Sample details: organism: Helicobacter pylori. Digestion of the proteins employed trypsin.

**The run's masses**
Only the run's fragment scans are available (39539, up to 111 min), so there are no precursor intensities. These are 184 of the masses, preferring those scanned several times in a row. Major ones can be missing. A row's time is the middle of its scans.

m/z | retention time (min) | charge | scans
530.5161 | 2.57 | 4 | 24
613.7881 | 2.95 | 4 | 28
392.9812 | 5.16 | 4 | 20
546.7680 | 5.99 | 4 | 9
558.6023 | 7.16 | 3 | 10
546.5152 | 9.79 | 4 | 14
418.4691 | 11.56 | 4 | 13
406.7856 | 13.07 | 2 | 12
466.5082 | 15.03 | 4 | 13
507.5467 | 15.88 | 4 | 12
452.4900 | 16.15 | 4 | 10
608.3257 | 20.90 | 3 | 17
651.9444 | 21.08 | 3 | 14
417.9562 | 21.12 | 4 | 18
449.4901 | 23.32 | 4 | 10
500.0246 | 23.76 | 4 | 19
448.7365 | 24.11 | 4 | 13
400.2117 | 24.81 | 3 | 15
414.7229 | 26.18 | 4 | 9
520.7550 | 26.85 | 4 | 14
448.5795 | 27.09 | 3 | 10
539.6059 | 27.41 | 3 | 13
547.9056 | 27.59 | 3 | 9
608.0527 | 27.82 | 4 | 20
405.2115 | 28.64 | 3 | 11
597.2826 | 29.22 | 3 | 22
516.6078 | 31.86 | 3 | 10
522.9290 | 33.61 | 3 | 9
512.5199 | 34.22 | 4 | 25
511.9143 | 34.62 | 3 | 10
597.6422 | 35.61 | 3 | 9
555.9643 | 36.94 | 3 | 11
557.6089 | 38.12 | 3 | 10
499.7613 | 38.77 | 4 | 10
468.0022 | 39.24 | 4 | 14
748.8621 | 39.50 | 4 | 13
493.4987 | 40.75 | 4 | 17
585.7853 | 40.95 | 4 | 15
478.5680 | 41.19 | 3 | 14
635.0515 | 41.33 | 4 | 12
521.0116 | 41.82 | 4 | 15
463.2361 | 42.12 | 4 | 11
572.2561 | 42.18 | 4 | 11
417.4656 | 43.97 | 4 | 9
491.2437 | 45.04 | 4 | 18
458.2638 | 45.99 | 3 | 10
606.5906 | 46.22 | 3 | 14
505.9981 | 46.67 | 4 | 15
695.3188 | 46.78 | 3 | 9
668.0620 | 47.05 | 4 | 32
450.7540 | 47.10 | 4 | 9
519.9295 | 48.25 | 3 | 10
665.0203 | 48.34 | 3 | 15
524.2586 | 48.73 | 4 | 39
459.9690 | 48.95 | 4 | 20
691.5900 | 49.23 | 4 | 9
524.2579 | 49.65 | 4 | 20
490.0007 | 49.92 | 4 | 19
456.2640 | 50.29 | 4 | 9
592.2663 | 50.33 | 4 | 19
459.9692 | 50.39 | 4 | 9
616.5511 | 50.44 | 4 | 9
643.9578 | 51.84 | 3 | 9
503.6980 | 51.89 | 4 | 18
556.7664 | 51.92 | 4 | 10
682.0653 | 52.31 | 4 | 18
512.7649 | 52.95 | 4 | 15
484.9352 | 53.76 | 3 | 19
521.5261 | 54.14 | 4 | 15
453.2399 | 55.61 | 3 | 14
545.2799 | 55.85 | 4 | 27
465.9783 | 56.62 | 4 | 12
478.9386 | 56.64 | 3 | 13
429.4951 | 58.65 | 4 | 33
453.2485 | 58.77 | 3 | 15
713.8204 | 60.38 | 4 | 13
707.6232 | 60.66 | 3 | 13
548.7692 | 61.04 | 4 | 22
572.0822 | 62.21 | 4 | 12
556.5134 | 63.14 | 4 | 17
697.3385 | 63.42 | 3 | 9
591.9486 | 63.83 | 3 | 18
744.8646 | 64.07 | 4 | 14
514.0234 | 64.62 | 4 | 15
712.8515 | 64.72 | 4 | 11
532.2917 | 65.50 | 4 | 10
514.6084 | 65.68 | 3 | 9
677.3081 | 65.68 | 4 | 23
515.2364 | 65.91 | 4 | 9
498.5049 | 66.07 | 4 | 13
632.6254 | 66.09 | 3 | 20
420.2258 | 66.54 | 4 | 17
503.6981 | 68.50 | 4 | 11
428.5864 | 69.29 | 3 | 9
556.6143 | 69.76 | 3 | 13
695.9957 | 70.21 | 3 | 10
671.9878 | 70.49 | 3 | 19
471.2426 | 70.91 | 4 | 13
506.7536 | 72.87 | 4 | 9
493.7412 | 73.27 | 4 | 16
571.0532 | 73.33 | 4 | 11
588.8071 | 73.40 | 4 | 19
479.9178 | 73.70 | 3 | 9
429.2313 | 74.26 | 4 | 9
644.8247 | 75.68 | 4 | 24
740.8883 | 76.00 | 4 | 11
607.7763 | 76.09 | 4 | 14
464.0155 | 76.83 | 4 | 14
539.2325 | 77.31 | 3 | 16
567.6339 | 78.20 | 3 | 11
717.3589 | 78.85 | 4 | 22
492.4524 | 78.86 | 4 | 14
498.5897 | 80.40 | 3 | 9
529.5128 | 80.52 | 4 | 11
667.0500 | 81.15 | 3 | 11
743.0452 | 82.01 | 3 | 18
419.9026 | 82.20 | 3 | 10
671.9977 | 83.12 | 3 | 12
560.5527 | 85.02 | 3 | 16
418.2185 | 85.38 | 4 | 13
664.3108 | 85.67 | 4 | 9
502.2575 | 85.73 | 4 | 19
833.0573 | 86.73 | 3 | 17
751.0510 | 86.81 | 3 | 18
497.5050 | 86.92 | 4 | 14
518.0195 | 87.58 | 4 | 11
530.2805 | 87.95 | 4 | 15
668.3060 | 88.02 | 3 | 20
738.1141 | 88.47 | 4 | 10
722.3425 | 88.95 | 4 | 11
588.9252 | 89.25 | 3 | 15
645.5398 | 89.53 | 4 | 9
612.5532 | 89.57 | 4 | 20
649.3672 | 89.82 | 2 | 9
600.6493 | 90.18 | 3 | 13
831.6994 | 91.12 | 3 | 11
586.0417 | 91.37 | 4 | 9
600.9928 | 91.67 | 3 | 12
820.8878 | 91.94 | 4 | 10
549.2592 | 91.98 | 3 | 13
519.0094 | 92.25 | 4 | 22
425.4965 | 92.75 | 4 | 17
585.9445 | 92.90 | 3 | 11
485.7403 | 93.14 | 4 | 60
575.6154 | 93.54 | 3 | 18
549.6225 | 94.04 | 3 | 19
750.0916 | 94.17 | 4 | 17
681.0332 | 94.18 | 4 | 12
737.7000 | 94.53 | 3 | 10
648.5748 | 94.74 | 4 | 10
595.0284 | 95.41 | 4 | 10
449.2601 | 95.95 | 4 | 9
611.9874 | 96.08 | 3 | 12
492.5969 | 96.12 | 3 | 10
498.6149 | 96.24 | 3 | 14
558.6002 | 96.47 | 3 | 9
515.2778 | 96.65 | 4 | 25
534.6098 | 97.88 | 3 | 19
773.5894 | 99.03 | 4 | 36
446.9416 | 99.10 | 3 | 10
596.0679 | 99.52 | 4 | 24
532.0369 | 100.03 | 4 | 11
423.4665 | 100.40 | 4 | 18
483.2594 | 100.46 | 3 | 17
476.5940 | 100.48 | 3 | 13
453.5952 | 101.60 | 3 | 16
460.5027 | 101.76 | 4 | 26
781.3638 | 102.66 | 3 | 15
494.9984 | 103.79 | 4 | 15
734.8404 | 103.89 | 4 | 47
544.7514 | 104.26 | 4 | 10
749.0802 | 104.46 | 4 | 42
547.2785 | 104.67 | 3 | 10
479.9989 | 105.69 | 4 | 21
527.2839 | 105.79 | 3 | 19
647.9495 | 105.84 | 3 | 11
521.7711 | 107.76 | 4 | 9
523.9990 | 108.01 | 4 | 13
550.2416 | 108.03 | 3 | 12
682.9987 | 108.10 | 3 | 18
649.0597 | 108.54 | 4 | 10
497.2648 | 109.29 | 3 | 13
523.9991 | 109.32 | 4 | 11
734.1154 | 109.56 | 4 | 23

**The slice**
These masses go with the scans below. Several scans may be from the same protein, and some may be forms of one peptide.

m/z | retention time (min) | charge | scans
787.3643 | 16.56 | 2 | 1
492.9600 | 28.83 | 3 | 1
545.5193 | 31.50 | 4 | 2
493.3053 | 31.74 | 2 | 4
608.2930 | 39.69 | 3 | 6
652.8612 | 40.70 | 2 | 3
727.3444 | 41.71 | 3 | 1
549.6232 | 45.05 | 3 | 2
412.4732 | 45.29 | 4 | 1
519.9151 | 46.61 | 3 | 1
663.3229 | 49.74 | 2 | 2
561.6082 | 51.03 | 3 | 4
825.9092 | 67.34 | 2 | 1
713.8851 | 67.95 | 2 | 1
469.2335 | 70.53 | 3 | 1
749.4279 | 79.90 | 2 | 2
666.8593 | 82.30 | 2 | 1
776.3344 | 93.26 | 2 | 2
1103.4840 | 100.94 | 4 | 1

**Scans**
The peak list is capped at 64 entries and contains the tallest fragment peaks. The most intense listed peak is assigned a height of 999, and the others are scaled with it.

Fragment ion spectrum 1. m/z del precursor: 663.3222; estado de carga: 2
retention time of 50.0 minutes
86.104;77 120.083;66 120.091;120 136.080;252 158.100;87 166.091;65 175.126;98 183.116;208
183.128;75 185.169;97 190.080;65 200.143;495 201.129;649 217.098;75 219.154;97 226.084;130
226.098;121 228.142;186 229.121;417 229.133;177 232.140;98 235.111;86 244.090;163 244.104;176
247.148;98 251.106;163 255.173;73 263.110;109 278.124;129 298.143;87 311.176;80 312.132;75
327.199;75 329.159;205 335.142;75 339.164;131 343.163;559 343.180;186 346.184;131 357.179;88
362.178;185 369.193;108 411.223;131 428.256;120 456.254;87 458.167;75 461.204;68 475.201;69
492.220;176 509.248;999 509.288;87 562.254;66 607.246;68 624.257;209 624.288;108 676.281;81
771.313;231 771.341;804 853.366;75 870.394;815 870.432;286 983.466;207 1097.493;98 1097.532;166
Fragment assignments:
ion	m/z
y2 +GR	232.140
y3 +N	346.184
y4 +Y	509.248
y5 +D	624.288
y6 +F	771.341
y7 +V	870.394
y8 +I	983.466
y9 +N	1097.532
b2 +VE	229.121
b3 +N	343.163
b4 +I	456.254
y3-NH3	329.159
y4-NH3	492.220
y5-NH3	607.246
y7-NH3	853.366
a2	201.129
a4	428.256
int(EN-H2O)	226.084
int(EN)	244.090
int(VF)	247.148
int(NIV)	327.199
int(ENI-H2O)	339.164
int(ENI)	357.179
int(VFD)	362.178
immonium F	120.083
First choice: VENIVFDYNGR - 99%
From: DNA primase small subunit domain protein (NCTC13094_00476, A0A377RL45)

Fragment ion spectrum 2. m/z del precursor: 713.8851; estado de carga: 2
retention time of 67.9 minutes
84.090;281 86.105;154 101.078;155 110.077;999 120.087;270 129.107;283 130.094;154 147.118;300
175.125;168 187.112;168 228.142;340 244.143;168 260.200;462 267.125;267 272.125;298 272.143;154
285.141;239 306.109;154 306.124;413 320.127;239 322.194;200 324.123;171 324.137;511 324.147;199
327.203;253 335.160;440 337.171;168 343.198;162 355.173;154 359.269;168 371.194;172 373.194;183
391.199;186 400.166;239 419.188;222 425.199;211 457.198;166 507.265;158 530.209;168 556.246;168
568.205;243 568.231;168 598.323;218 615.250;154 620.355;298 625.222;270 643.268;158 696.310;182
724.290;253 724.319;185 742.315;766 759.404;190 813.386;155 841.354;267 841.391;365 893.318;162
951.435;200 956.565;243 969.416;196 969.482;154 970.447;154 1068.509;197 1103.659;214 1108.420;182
Fragment assignments:
ion	m/z
y1 +K	147.118
y2 +L	260.200
y3 +V	359.269
y9	956.565
y10 +F	1103.659
b3 +EGH	324.137
b6 +FDG	643.268
b7 +V	742.315
b8 +V	841.391
b9 +Q	969.416
b10 +V	1068.509
y1-H2O	129.107
b3-H2O	306.124
b5-H2O	568.205
b6-H2O	625.222
b7-H2O	724.319
b9-H2O	951.435
a6	615.250
a8	813.386
int(DGV)	272.125
int(FDG)	320.127
int(VVQ)	327.203
int(DGVV)	371.194
int(HFD)	400.166
First choice: EGHFDGVVQVVLK - 99%
From: a variant or close relative of Pantothenate synthetase (panC, A0A7K1NZE0)

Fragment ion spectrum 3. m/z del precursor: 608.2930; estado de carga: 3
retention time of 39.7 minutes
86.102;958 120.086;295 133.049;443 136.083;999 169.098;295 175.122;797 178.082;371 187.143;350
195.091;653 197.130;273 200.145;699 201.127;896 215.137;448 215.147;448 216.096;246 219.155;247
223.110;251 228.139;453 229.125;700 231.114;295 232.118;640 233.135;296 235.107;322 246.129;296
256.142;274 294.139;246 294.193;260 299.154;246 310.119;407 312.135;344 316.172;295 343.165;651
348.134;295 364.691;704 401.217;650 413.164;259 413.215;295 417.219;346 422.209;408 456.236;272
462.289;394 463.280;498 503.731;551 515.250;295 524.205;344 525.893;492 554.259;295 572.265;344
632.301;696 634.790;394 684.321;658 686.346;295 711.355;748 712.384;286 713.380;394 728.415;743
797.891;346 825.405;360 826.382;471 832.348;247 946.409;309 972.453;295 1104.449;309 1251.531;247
Fragment assignments:
ion	m/z
y1 +R	175.122
y3 +PE	401.217
y4 +N	515.250
y6++ +GR	364.691
y7++ +N[Deamidated]	422.209
y8++ +Y	503.731
y10++ +FD	634.790
y11++ +V	684.321
y13++ +NI	797.891
b2 +VE	229.125
b3 +N	343.165
b4 +I	456.236
y6-NH3	711.355
y7-H2O	825.405
y7-NH3	826.382
y7-H2O++	413.215
y9-NH3	1104.449
y10-NH3	1251.531
a2	201.127
First choice: VENIVFDYN[Deamidated]GRNPER - 95%
From: DNA primase small subunit domain protein (NCTC13094_00476, A0A377RL45)

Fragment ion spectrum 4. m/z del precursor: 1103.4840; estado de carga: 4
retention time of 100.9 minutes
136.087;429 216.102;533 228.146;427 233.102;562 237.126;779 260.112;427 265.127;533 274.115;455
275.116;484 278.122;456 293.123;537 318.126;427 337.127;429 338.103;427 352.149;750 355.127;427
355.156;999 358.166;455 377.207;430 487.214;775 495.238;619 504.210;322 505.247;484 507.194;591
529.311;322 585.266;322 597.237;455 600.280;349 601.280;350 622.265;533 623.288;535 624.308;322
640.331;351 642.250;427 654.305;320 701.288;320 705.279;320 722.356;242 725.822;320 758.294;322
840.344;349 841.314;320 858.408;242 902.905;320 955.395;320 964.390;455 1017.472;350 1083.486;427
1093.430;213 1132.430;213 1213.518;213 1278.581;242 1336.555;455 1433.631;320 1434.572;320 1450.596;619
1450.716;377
Fragment assignments: -
First choice: unknown

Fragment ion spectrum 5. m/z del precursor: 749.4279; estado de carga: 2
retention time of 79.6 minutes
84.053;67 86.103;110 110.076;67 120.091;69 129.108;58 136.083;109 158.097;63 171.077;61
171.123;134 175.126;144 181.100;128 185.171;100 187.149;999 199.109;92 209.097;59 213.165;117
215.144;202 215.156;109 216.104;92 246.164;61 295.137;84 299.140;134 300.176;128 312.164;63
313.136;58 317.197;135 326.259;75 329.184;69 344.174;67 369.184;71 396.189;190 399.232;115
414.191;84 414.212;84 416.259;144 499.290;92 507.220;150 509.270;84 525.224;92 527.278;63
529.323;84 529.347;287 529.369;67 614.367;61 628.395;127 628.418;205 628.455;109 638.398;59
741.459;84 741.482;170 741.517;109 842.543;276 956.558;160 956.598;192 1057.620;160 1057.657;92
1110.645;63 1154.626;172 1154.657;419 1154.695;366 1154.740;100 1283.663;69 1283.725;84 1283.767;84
Fragment assignments:
ion	m/z
y2 +AR	246.164
y3 +A	317.197
y4 +V	416.259
y5 +L	529.347
y6 +V	628.418
y7 +L	741.482
y8 +T	842.543
y9 +N	956.598
y10 +T	1057.620
y10++	529.323
y11 +P	1154.695
y12 +E	1283.725
b2 +TI	215.144
b3 +E	344.174
y1-NH3	158.097
y3-NH3	300.176
y4-NH3	399.232
a2	187.149
int(PT-H2O)	181.100
int(PT)	199.109
int(LV)	213.165
int(NTL)	329.184
int(PTNTL)	527.278
First choice: TIEPTNTLVLVAAR - 99%
From: Pantothenate synthetase (panC, A0A7K1NZE0)

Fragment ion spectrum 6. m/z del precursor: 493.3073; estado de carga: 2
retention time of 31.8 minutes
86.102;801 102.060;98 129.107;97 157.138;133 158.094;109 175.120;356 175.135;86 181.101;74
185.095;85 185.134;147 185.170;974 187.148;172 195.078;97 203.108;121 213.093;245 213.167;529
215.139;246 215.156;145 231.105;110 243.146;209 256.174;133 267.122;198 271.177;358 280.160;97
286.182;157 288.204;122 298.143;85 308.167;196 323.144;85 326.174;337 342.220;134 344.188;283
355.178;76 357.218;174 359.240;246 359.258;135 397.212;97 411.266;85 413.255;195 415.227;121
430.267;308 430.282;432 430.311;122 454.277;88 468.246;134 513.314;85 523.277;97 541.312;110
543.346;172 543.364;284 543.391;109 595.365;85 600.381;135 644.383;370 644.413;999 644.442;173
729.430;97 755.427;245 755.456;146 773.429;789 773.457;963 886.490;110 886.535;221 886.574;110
Fragment assignments:
ion	m/z
y1 +R	175.120
y2 +L	288.204
y3 +A	359.240
y4 +A	430.282
y5 +I	543.364
y6 +T	644.413
y7 +E	773.457
y8 +L	886.535
b2 +VL	213.167
y1-NH3	158.094
y2-NH3	271.177
y3-NH3	342.220
y4-NH3	413.255
y7-H2O	755.456
a2	185.170
int(IA-CO)	157.138
int(IA)	185.134
int(TI-CO)	187.148
int(TI)	215.139
int(TIA)	286.182
int(LET-H2O)	326.174
int(LET)	344.188
int(TIAA)	357.218
int(ETIA)	415.227
First choice: VLETIAALR - 99%
From: a variant or close relative of Pantothenate synthetase (panC, A0A7K1NZE0)

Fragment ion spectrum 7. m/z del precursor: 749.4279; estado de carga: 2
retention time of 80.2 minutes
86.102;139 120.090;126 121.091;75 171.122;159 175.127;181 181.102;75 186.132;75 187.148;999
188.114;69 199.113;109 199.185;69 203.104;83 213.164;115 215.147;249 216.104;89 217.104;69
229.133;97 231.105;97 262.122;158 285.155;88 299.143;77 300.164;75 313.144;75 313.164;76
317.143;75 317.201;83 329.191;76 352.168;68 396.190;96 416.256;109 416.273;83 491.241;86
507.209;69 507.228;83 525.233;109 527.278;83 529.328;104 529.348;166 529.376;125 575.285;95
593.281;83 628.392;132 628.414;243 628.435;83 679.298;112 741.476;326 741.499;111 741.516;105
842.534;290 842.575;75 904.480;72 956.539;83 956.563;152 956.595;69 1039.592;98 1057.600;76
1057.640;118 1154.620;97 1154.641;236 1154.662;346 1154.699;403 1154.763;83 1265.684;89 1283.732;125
Same precursor as scan 5. Shared peaks include scan 5's y6, y7, y8, y9, y10, y10++, y11 and y12.
Fragment assignments:
ion	m/z
y3 +AAR	317.201
y4 +V	416.256
y5 +L	529.348
y6 +V	628.414
y7 +L	741.499
y8 +T	842.534
y9 +N	956.595
y10 +T	1057.640
y10++	529.328
y11 +P	1154.699
y12 +E	1283.732
b2 +TI	215.147
y2-NH3	229.133
y3-NH3	300.164
a2	187.148
int(LV)	213.164
int(TNT)	317.143
int(PTNTL)	527.278
First choice: TIEPTNTLVLVAAR - 99%
From: Pantothenate synthetase (panC, A0A7K1NZE0)

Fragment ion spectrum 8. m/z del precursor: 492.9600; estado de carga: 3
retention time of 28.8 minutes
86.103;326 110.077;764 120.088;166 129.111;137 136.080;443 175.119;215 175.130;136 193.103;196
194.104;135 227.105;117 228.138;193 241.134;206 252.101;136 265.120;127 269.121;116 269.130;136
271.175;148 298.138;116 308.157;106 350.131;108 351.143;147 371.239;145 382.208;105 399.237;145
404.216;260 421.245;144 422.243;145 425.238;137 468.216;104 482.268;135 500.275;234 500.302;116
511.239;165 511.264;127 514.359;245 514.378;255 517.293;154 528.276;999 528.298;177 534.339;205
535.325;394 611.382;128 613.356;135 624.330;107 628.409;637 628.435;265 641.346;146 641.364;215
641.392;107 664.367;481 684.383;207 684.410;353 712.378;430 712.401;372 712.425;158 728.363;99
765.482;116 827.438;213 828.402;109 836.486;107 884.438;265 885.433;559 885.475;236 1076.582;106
Fragment assignments:
ion	m/z
y1 +R	175.119
y4 +LIL	514.378
y5 +N	628.409
y6 +H	765.482
y7 +A	836.486
b3 +REI	399.237
b4 +E	528.276
b5 +I	641.364
b6 +A	712.401
b7++ +H	425.238
b8++ +N	482.268
b9 +L	1076.582
y2-NH3	271.175
y5-NH3	611.382
b2-NH3	269.121
b3-NH3	382.208
b4-NH3	511.239
b5-NH3	624.330
a1	129.111
a3	371.239
a6	684.410
First choice: REIEIAHNLILR - 99%
From: DNA primase small subunit domain protein (NCTC13094_00476, A0A377RL45)

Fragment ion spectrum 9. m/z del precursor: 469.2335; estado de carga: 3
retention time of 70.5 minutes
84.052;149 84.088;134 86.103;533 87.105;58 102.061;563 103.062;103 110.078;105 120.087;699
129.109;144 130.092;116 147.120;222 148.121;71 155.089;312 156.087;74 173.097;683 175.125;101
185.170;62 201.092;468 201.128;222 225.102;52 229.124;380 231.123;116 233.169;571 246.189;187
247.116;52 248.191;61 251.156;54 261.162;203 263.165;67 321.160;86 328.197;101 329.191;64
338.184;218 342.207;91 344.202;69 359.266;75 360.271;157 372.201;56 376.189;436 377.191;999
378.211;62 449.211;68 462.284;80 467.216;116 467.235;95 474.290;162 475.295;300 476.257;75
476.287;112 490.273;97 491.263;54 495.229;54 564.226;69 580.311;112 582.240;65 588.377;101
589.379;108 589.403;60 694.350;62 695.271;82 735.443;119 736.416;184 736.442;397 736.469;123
Fragment assignments:
ion	m/z
y1 +R	175.125
y2 +Y	338.184
y3 +E	467.216
y4 +I	580.311
b4	495.229
b5 +S	582.240
y2-NH3	321.160
y3-H2O	449.211
y3-H2O++	225.102
b5-H2O	564.226
b6-H2O	695.271
First choice: DEIHSMIIEYR - 90%
From: DUF465 domain-containing protein (AA973_05620, A0A024C2Q9)

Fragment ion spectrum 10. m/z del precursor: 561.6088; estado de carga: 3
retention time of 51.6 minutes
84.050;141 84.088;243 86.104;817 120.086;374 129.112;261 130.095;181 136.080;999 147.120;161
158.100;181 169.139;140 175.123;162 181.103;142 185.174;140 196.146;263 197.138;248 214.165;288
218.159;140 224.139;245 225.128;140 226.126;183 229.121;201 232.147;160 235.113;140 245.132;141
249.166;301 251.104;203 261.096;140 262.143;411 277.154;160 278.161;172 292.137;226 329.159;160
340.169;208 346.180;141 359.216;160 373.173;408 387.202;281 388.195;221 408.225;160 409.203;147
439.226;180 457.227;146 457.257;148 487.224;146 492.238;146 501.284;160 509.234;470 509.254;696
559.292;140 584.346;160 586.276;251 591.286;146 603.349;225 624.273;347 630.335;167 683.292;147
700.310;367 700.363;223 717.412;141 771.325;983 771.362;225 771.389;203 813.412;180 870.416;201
Compared with scan 1, this peptide measures about 357.17 Da heavier. Recurring here: scan 1's y2, y3, y4, y5 and y6. Moved by the same mass: that scan's b4 to 813.412 (b7 here).
Fragment assignments:
ion	m/z
y1 +R	175.123
y2 +G	232.147
y3 +N	346.180
y4 +Y	509.254
y5 +D	624.273
y6 +F	771.325
y7 +V	870.416
y8++ +I	492.238
b4	457.227
b4++	229.121
b5 +E	586.276
b6 +N	700.310
b7 +I	813.412
y3-NH3	329.159
b3-H2O	340.169
b4-H2O	439.226
b6-NH3	683.292
immonium R	129.112
First choice: NDKVENIVFDYNGR - 99%
From: DNA primase small subunit domain protein (NCTC13094_00476, A0A377RL45)

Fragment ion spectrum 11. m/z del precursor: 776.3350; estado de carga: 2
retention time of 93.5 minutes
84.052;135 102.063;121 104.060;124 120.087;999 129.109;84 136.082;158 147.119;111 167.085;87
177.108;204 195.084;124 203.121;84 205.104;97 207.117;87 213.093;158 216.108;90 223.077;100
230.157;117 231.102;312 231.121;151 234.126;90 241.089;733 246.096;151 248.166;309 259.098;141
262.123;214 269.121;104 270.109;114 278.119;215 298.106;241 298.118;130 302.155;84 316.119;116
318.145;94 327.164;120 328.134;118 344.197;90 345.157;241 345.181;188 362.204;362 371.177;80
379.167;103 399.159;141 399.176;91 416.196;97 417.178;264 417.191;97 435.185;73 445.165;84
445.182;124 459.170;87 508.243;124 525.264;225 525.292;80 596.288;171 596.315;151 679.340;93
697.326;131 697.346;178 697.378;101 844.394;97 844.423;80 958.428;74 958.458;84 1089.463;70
Fragment assignments:
ion	m/z
y2 +TK	248.166
y3 +N	362.204
y4 +Y	525.264
y5 +A	596.315
y6 +T	697.346
y7 +F	844.423
y8 +N	958.458
y9 +M	1089.463
b2 +EE	259.098
b3 +G	316.119
y2-H2O	230.157
y3-H2O	344.197
y3-NH3	345.181
y4-NH3	508.243
y6-H2O	679.340
b2-H2O	241.089
b3-H2O	298.106
b4-H2O	445.165
a2	231.102
int(YNT)	379.167
First choice: EEGFMNFTAYNTK - 99%
From: DNA primase small subunit domain protein (NCTC13094_00476, A0A377RL45)

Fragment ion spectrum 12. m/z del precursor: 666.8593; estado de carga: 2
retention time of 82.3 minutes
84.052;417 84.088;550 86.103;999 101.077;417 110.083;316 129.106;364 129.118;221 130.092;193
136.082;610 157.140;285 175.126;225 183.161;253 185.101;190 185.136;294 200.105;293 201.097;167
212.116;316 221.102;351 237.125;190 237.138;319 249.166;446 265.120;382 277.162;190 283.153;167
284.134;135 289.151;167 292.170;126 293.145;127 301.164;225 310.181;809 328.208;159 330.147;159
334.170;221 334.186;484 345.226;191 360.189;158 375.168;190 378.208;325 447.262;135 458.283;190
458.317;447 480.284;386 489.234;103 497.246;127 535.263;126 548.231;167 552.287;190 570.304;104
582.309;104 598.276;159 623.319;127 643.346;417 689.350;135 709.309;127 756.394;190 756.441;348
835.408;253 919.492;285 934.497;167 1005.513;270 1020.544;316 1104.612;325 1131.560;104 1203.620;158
Fragment assignments:
ion	m/z
y2 +YK	310.181
y4 +GL	480.284
y5 +Y	643.346
y6 +L	756.441
y7 +Y	919.492
y8 +T	1020.544
b2 +LA	185.136
y1-H2O	129.106
y1-NH3	130.092
y2-H2O	292.170
y2-NH3	293.145
y9-NH3	1131.560
b9-H2O	1005.513
a2	157.140
int(TYL-H2O)	360.189
int(TYL)	378.208
int(LYGL)	447.262
int(YLYG)	497.246
First choice: LAQTYLYGLYK - 99%
From: Metallophosphoesterase (F7218_01505, A0A7K1NYU0)
Likely also present: KVVAVDFDIGLR/2 at m/z 666.38, with y3 345.226, y4 458.317, y8 934.497, y10 1104.612

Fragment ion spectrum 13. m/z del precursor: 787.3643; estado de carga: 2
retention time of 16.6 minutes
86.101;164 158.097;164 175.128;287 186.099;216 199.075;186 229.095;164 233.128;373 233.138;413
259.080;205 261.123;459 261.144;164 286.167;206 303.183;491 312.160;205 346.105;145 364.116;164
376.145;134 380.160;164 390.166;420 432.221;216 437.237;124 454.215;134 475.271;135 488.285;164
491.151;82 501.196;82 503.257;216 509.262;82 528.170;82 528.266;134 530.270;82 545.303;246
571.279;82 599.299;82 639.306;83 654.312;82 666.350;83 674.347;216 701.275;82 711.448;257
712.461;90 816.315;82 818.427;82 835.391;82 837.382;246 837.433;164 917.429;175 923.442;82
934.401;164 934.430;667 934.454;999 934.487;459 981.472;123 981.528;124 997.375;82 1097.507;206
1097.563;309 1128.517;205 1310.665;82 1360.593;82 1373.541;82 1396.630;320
Fragment assignments:
ion	m/z
y2 +QR	303.183
y3 +E	432.221
y4 +I	545.303
y5 +E	674.347
y6 +Y	837.433
y7 +P	934.454
y8 +Y	1097.507
y1-NH3	158.097
y4-NH3	528.266
y7-NH3	917.429
y11-CH4SO	1396.630
b3-H2O	312.160
int(SEM[Oxidation]-H2O)	346.105
int(SEM[Oxidation])	364.116
int(PYE)	390.166
int(PYEI)	503.257
First choice: ISEM[Oxidation]YPYEIEQR - 99%
From: a variant or close relative of Pantothenate synthetase (panC, A0A7K1NZE0)

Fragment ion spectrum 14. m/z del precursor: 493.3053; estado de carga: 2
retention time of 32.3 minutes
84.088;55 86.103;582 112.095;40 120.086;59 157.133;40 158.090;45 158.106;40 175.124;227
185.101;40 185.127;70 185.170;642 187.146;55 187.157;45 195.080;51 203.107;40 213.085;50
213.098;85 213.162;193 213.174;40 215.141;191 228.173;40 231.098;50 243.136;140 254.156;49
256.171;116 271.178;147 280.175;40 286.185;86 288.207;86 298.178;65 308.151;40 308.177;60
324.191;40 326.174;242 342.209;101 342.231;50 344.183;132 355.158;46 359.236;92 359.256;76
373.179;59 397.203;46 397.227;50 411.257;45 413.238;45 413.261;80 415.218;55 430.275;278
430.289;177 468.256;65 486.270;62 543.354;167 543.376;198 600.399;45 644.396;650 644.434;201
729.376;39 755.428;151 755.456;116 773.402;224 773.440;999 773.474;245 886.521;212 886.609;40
Same precursor as scan 6. The peaks in common include scan 6's b2, y1, y2, y3, y4, y5, y7 and y8.
Fragment assignments:
ion	m/z
y1 +R	175.124
y2 +L	288.207
y3 +A	359.236
y4 +A	430.275
y5 +I	543.354
y6 +T	644.396
y7 +E	773.440
y8 +L	886.521
b2 +VL	213.162
b3 +E	342.209
y1-NH3	158.090
y2-NH3	271.178
y4-NH3	413.261
y7-H2O	755.428
b3-H2O	324.191
a2	185.170
int(IA-CO)	157.133
int(IA)	185.127
int(TI-CO)	187.146
int(ET-H2O)	213.085
int(TI)	215.141
int(ET)	231.098
int(LE)	243.136
int(LET-H2O)	326.174
int(LET)	344.183
int(ETIA)	415.218
First choice: VLETIAALR - 99%
From: a variant or close relative of Pantothenate synthetase (panC, A0A7K1NZE0)

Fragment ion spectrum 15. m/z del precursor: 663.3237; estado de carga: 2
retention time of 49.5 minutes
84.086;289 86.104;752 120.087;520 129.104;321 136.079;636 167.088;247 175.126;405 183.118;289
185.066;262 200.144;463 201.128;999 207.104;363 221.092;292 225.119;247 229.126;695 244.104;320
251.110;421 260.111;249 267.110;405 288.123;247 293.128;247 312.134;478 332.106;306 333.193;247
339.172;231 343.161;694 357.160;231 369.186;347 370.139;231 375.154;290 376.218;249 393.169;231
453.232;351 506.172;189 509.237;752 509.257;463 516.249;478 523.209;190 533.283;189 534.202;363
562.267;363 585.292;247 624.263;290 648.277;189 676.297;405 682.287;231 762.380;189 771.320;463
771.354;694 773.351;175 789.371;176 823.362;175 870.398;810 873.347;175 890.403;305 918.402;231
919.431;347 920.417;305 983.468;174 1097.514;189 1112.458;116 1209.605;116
Same precursor as scan 1. Shared peaks include scan 1's b2, b3, y4, y6, y7, y8 and y9.
Fragment assignments:
ion	m/z
y4	509.237
y5 +D	624.263
y6 +F	771.354
y7 +V	870.398
y8 +I	983.468
y9 +N	1097.514
b2 +VE	229.126
b3 +N	343.161
a2	201.128
immonium Y	136.079
First choice: VENIVFDYNGR - 99%
From: DNA primase small subunit domain protein (NCTC13094_00476, A0A377RL45)

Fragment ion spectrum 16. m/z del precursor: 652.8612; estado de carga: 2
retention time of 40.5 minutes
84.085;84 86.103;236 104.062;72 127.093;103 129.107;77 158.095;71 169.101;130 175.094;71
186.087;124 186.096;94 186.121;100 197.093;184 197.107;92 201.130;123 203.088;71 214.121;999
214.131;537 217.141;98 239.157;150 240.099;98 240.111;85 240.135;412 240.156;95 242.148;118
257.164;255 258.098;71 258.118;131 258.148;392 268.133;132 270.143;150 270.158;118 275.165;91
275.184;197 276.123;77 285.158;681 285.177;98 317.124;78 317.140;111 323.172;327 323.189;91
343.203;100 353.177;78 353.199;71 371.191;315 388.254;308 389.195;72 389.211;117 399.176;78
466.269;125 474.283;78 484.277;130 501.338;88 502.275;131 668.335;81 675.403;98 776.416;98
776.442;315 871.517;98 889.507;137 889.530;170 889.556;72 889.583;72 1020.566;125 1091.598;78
Fragment assignments:
ion	m/z
y2 +QK	275.165
y3 +I	388.254
y4 +L	501.338
y6 +SS	675.403
y7 +T	776.442
y8 +L	889.530
y9 +M	1020.566
y10 +A	1091.598
b2 +VN	214.121
b3 +A	285.158
y2-NH3	258.148
y8-H2O	871.517
y9-NH3++	502.275
b2-NH3	197.093
b3-NH3	268.133
b4-NH3	399.176
a2	186.121
a3	257.164
int(NA-CO)	158.095
int(NA)	186.087
int(AM)	203.088
int(IQ)	242.148
int(NAM)	317.124
int(LTSS)	389.195
First choice: VNAMLTSSLIQK - 99%
From: DNA primase small subunit domain protein (NCTC13094_00476, A0A377RL45)

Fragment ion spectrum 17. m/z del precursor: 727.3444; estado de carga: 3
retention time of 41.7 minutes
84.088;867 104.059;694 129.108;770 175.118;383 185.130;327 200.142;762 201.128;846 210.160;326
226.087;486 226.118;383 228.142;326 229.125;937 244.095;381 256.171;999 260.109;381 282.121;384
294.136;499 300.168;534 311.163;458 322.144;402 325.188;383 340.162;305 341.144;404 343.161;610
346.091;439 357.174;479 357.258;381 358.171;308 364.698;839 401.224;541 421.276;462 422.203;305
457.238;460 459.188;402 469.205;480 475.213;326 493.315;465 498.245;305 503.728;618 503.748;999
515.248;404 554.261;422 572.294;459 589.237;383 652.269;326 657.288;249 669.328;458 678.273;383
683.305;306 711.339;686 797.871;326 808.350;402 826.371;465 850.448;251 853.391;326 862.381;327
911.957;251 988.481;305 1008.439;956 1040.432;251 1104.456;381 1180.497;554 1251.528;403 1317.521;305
Compared with scan 3, this peptide measures about 357.15 Da heavier. The peaks in common include that scan's y1, y3, y4, y6++ and y7++.
Fragment assignments:
ion	m/z
y1 +R	175.118
y3 +PE	401.224
y4 +N	515.248
y6++ +GR	364.698
y7++ +N[Deamidated]	422.203
y8++ +Y	503.748
y13++	797.871
y14++ +E	862.381
y15++ +V	911.957
b3 +NDK	358.171
b4 +V	457.238
b4++	229.125
b11++	669.328
y4-NH3	498.245
y6-NH3	711.339
y7-NH3	826.371
y8-H2O	988.481
y9-NH3	1104.456
y10-NH3	1251.528
y14-H2O++	853.391
b3-H2O	340.162
b3-NH3	341.144
b6-NH3	683.305
int(VEN)	343.161
int(ENI)	357.174
First choice: NDKVENIVFDYN[Deamidated]GRNPER - 75%; NDKVENIVFDYNGRN[Deamidated]PER - 20%
From: DNA primase small subunit domain protein (NCTC13094_00476, A0A377RL45)

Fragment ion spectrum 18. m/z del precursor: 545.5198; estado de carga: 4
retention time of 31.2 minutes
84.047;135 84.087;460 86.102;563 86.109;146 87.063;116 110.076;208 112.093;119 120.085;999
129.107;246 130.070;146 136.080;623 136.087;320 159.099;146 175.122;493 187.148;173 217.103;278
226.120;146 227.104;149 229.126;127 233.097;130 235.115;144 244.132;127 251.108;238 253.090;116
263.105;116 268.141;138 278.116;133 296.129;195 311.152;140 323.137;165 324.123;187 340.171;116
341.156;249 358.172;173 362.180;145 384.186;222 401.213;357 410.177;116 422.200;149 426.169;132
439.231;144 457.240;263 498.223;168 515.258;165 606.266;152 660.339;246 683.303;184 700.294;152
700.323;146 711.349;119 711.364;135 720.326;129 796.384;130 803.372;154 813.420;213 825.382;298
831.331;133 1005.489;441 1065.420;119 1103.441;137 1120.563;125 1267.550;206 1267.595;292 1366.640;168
Compared with scan 10, the neutral mass is about 496.25 Da heavier. Shared peaks include scan 10's b4++, b6, b7 and y1. Shifted by that mass: scan 10's y4 to 1005.489 (y8 here), y6 to 1267.595 (y10 here), y7 to 1366.640 (y11 here).
Fragment assignments:
ion	m/z
y1 +R	175.122
y3 +PE	401.213
y4 +N	515.258
y8	1005.489
y10 +FD	1267.595
y11 +V	1366.640
b3 +NDK	358.172
b4 +V	457.240
b4++	229.126
b6 +EN	700.323
b7 +I	813.420
y3-NH3	384.186
y4-NH3	498.223
y6-NH3	711.349
y7-NH3	825.382
b3-H2O	340.171
b3-NH3	341.156
b4-H2O	439.231
b6-NH3	683.303
b7-NH3	796.384
b11-H2O++	660.339
int(FDY)	426.169
immonium E-H2O	84.047
First choice: NDKVENIVFDYNGRNPER - 99%
From: DNA primase small subunit domain protein (NCTC13094_00476, A0A377RL45)

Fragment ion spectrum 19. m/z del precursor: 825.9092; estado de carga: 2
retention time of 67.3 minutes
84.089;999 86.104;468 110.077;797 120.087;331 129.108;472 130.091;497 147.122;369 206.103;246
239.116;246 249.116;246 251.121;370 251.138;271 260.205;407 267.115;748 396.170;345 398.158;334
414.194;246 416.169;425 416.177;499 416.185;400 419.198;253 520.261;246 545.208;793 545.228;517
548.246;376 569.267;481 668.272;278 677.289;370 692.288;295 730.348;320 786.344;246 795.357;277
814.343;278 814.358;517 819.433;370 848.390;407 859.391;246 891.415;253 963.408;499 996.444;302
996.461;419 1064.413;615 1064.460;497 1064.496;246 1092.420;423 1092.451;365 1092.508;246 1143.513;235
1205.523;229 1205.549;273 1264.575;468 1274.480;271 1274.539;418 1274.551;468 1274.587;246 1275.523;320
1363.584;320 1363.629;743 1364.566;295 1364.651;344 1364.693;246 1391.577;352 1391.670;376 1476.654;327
Fragment assignments:
ion	m/z
y2 +LK	260.205
b3 +MFH	416.177
b4 +E	545.208
b5 +F	692.288
b6 +R	848.390
b7 +D	963.408
b8 +E	1092.451
b9 +I	1205.549
b11 +SV	1391.670
y1-NH3	130.091
b3-H2O	398.158
b6-NH3++	416.185
b10-H2O	1274.551
b10-NH3	1275.523
a2	251.121
a8	1064.460
int(FRD)	419.198
int(EFRD)	548.246
First choice: MFHEFRDEISVLK - 99%
From: DUF465 domain-containing protein (AA973_05620, A0A024C2Q9)

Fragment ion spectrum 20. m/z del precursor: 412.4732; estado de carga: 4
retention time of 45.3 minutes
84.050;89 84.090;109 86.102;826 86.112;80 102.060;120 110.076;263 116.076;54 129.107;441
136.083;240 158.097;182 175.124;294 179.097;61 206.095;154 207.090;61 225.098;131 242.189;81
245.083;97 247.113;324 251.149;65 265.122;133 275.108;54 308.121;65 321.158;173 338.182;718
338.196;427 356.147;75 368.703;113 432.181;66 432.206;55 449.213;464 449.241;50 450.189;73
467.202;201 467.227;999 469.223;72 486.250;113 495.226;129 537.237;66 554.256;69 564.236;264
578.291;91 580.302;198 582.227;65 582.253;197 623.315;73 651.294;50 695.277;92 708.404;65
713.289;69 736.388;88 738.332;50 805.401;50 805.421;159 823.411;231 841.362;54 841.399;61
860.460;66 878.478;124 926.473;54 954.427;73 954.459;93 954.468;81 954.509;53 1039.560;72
Compared with scan 9, this peptide measures about 241.19 Da heavier. The peaks in common include scan 9's y1, y2, y3 and y4. Moved by the same mass: scan 9's b5 to 823.411 (b7 here).
Fragment assignments:
ion	m/z
y1 +R	175.124
y2 +Y	338.182
y3 +E	467.227
y4 +I	580.302
y11+++	469.223
b2 +LK	242.189
b4 +DE	486.250
b6 +IH	736.388
b6++	368.703
b7 +S	823.411
b8 +M	954.468
y1-NH3	158.097
y2-NH3	321.158
y3-H2O	449.213
y3-NH3	450.189
y5-H2O++	338.196
b7-H2O	805.421
a6	708.404
a8	926.473
int(HS-H2O)	207.090
int(HS)	225.098
int(IH)	251.149
int(DEIH)	495.226
First choice: LKDEIHSMIIEYR - 99%
From: DUF465 domain-containing protein (AA973_05620, A0A024C2Q9)

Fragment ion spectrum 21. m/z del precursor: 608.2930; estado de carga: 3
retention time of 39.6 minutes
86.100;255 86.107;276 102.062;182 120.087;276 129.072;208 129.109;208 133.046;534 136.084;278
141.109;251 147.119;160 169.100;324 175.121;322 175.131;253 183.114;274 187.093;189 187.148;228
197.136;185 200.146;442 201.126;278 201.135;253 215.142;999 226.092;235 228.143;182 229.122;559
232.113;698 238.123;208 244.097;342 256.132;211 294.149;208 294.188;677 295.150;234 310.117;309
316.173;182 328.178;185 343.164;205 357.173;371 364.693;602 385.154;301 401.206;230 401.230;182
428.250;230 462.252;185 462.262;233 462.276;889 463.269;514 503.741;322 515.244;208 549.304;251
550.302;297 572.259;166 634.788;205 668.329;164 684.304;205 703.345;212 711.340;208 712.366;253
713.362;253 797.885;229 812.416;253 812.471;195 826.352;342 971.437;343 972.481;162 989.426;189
The same precursor as scan 3 and at about the same time. Shared peaks include that scan's b2, b3, y1, y4, y6++, y8++, y10++ and y13++.
Fragment assignments:
ion	m/z
y1 +R	175.121
y3 +PE	401.206
y4 +N	515.244
y6++ +GR	364.693
y8++ +YN[Deamidated]	503.741
y10++ +FD	634.788
y11++ +V	684.304
y13++ +NI	797.885
b2 +VE	229.122
b3 +N	343.164
y6-NH3	711.340
y7-NH3	826.352
y8-NH3	989.426
b12-NH3++	703.345
a2	201.126
int(GRN)	328.178
int(ENI)	357.173
First choice: VENIVFDYN[Deamidated]GRNPER - 65%; anything else - 35%
From: DNA primase small subunit domain protein (NCTC13094_00476, A0A377RL45), if the peptide is right

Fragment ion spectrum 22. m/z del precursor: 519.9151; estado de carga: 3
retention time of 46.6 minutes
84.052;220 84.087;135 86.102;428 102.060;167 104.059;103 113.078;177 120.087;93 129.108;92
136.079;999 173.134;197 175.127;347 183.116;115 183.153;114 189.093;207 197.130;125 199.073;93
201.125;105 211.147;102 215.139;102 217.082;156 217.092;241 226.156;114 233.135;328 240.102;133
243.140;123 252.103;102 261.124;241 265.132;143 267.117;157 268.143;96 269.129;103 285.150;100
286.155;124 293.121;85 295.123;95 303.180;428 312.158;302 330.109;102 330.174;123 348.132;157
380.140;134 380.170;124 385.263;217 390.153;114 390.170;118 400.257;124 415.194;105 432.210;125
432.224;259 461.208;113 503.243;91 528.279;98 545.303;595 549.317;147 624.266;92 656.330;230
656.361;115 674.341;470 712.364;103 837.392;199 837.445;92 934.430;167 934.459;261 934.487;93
Compared with scan 13, the neutral mass is about 15.99 Da lighter. Recurring here: that scan's y2, y3, y4, y5 and y7.
Fragment assignments:
ion	m/z
y2 +QR	303.180
y3 +E	432.224
y4 +I	545.303
y5 +E	674.341
y6 +Y	837.392
y7 +P	934.459
b2 +IS	201.125
b3 +E	330.174
b4 +M	461.208
b5 +Y	624.266
y2-NH3	286.155
y3-NH3	415.194
y4-NH3	528.279
y5-H2O	656.330
b2-H2O	183.116
b3-H2O	312.158
a2	173.134
int(PYE)	390.170
int(PYEI)	503.243
First choice: ISEMYPYEIEQR - 99%
From: a variant or close relative of Pantothenate synthetase (panC, A0A7K1NZE0)

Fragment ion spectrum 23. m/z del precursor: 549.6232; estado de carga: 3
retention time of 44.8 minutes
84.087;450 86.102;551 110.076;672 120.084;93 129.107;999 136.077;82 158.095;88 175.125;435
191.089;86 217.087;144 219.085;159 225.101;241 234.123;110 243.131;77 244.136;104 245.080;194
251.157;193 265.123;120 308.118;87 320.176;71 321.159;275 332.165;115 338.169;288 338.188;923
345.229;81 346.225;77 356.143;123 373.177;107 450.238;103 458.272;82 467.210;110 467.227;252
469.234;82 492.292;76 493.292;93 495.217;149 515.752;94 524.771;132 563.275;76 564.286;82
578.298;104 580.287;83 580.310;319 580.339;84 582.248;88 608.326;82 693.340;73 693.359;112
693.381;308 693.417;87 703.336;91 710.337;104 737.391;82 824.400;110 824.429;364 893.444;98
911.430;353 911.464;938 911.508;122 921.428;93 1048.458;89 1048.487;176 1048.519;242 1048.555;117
Same neutral mass as scan 20, in a different charge state and at about the same time. Shared peaks include scan 20's y1, y2, y3 and y4.
Fragment assignments:
ion	m/z
y1 +R	175.125
y2 +Y	338.188
y3 +E	467.227
y3++	234.123
y4 +I	580.310
y5 +I	693.381
y6 +M	824.429
y7 +S	911.464
y8 +H	1048.519
y8++	524.771
y11++ +DEI	703.336
y1-NH3	158.095
y2-H2O	320.176
y2-NH3	321.159
y4-NH3	563.275
y7-H2O	893.444
y8-H2O++	515.752
b4-NH3	469.234
int(SMI)	332.165
int(HSM)	356.143
int(KDE)	373.177
int(DEIH)	495.217
immonium Y	136.077
First choice: LKDEIHSMIIEYR - 99%
From: DUF465 domain-containing protein (AA973_05620, A0A024C2Q9)

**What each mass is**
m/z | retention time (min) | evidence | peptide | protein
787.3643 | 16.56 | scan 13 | ISEM[Oxidation]YPYEIEQR | a variant or close relative of panC
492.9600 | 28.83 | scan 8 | REIEIAHNLILR | DNA primase small subunit domain protein (A0A377RL45)
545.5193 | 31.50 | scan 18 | NDKVENIVFDYNGRNPER | DNA primase small subunit domain protein (A0A377RL45)
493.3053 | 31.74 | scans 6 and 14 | VLETIAALR | a variant or close relative of panC
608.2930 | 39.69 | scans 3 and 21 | VENIVFDYN[Deamidated]GRNPER | DNA primase small subunit domain protein (A0A377RL45)
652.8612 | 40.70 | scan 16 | VNAMLTSSLIQK | DNA primase small subunit domain protein (A0A377RL45)
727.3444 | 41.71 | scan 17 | NDKVENIVFDYN[Deamidated]GRNPER (site uncertain) | DNA primase small subunit domain protein (A0A377RL45)
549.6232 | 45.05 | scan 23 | LKDEIHSMIIEYR | DUF465 domain-containing protein (A0A024C2Q9)
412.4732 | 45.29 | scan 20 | LKDEIHSMIIEYR | DUF465 domain-containing protein (A0A024C2Q9)
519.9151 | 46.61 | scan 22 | ISEMYPYEIEQR | a variant or close relative of panC
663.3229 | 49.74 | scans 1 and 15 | VENIVFDYNGR | DNA primase small subunit domain protein (A0A377RL45)
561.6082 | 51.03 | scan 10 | NDKVENIVFDYNGR | DNA primase small subunit domain protein (A0A377RL45)
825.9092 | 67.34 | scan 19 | MFHEFRDEISVLK | DUF465 domain-containing protein (A0A024C2Q9)
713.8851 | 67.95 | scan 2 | EGHFDGVVQVVLK | a variant or close relative of panC
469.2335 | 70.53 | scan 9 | DEIHSMIIEYR | DUF465 domain-containing protein (A0A024C2Q9)
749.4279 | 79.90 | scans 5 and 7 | TIEPTNTLVLVAAR | panC
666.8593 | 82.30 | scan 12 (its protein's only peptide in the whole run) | LAQTYLYGLYK | Metallophosphoesterase (A0A7K1NYU0) (rests on one peptide)
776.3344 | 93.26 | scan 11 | EEGFMNFTAYNTK | DNA primase small subunit domain protein (A0A377RL45)
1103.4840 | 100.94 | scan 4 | not assigned | -

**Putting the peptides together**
- Scans 1, 3, 8, 10, 11, 15, 16, 17 and 18: 7 peptides of DNA primase small subunit domain protein (NCTC13094_00476, A0A377RL45). These scans cover residues 41-52, 56-85 and 96-108 of its 180 residues. Scan 21 may belong here too.
- Scans 2, 5, 6, 7, 13, 14 and 22: 4 peptides of Pantothenate synthetase (panC, A0A7K1NZE0) or of its close relatives.
- Scans 9, 19, 20 and 23: 3 peptides of DUF465 domain-containing protein (AA973_05620, A0A024C2Q9). These scans cover residues 1-13 and 56-68 of its 76 residues.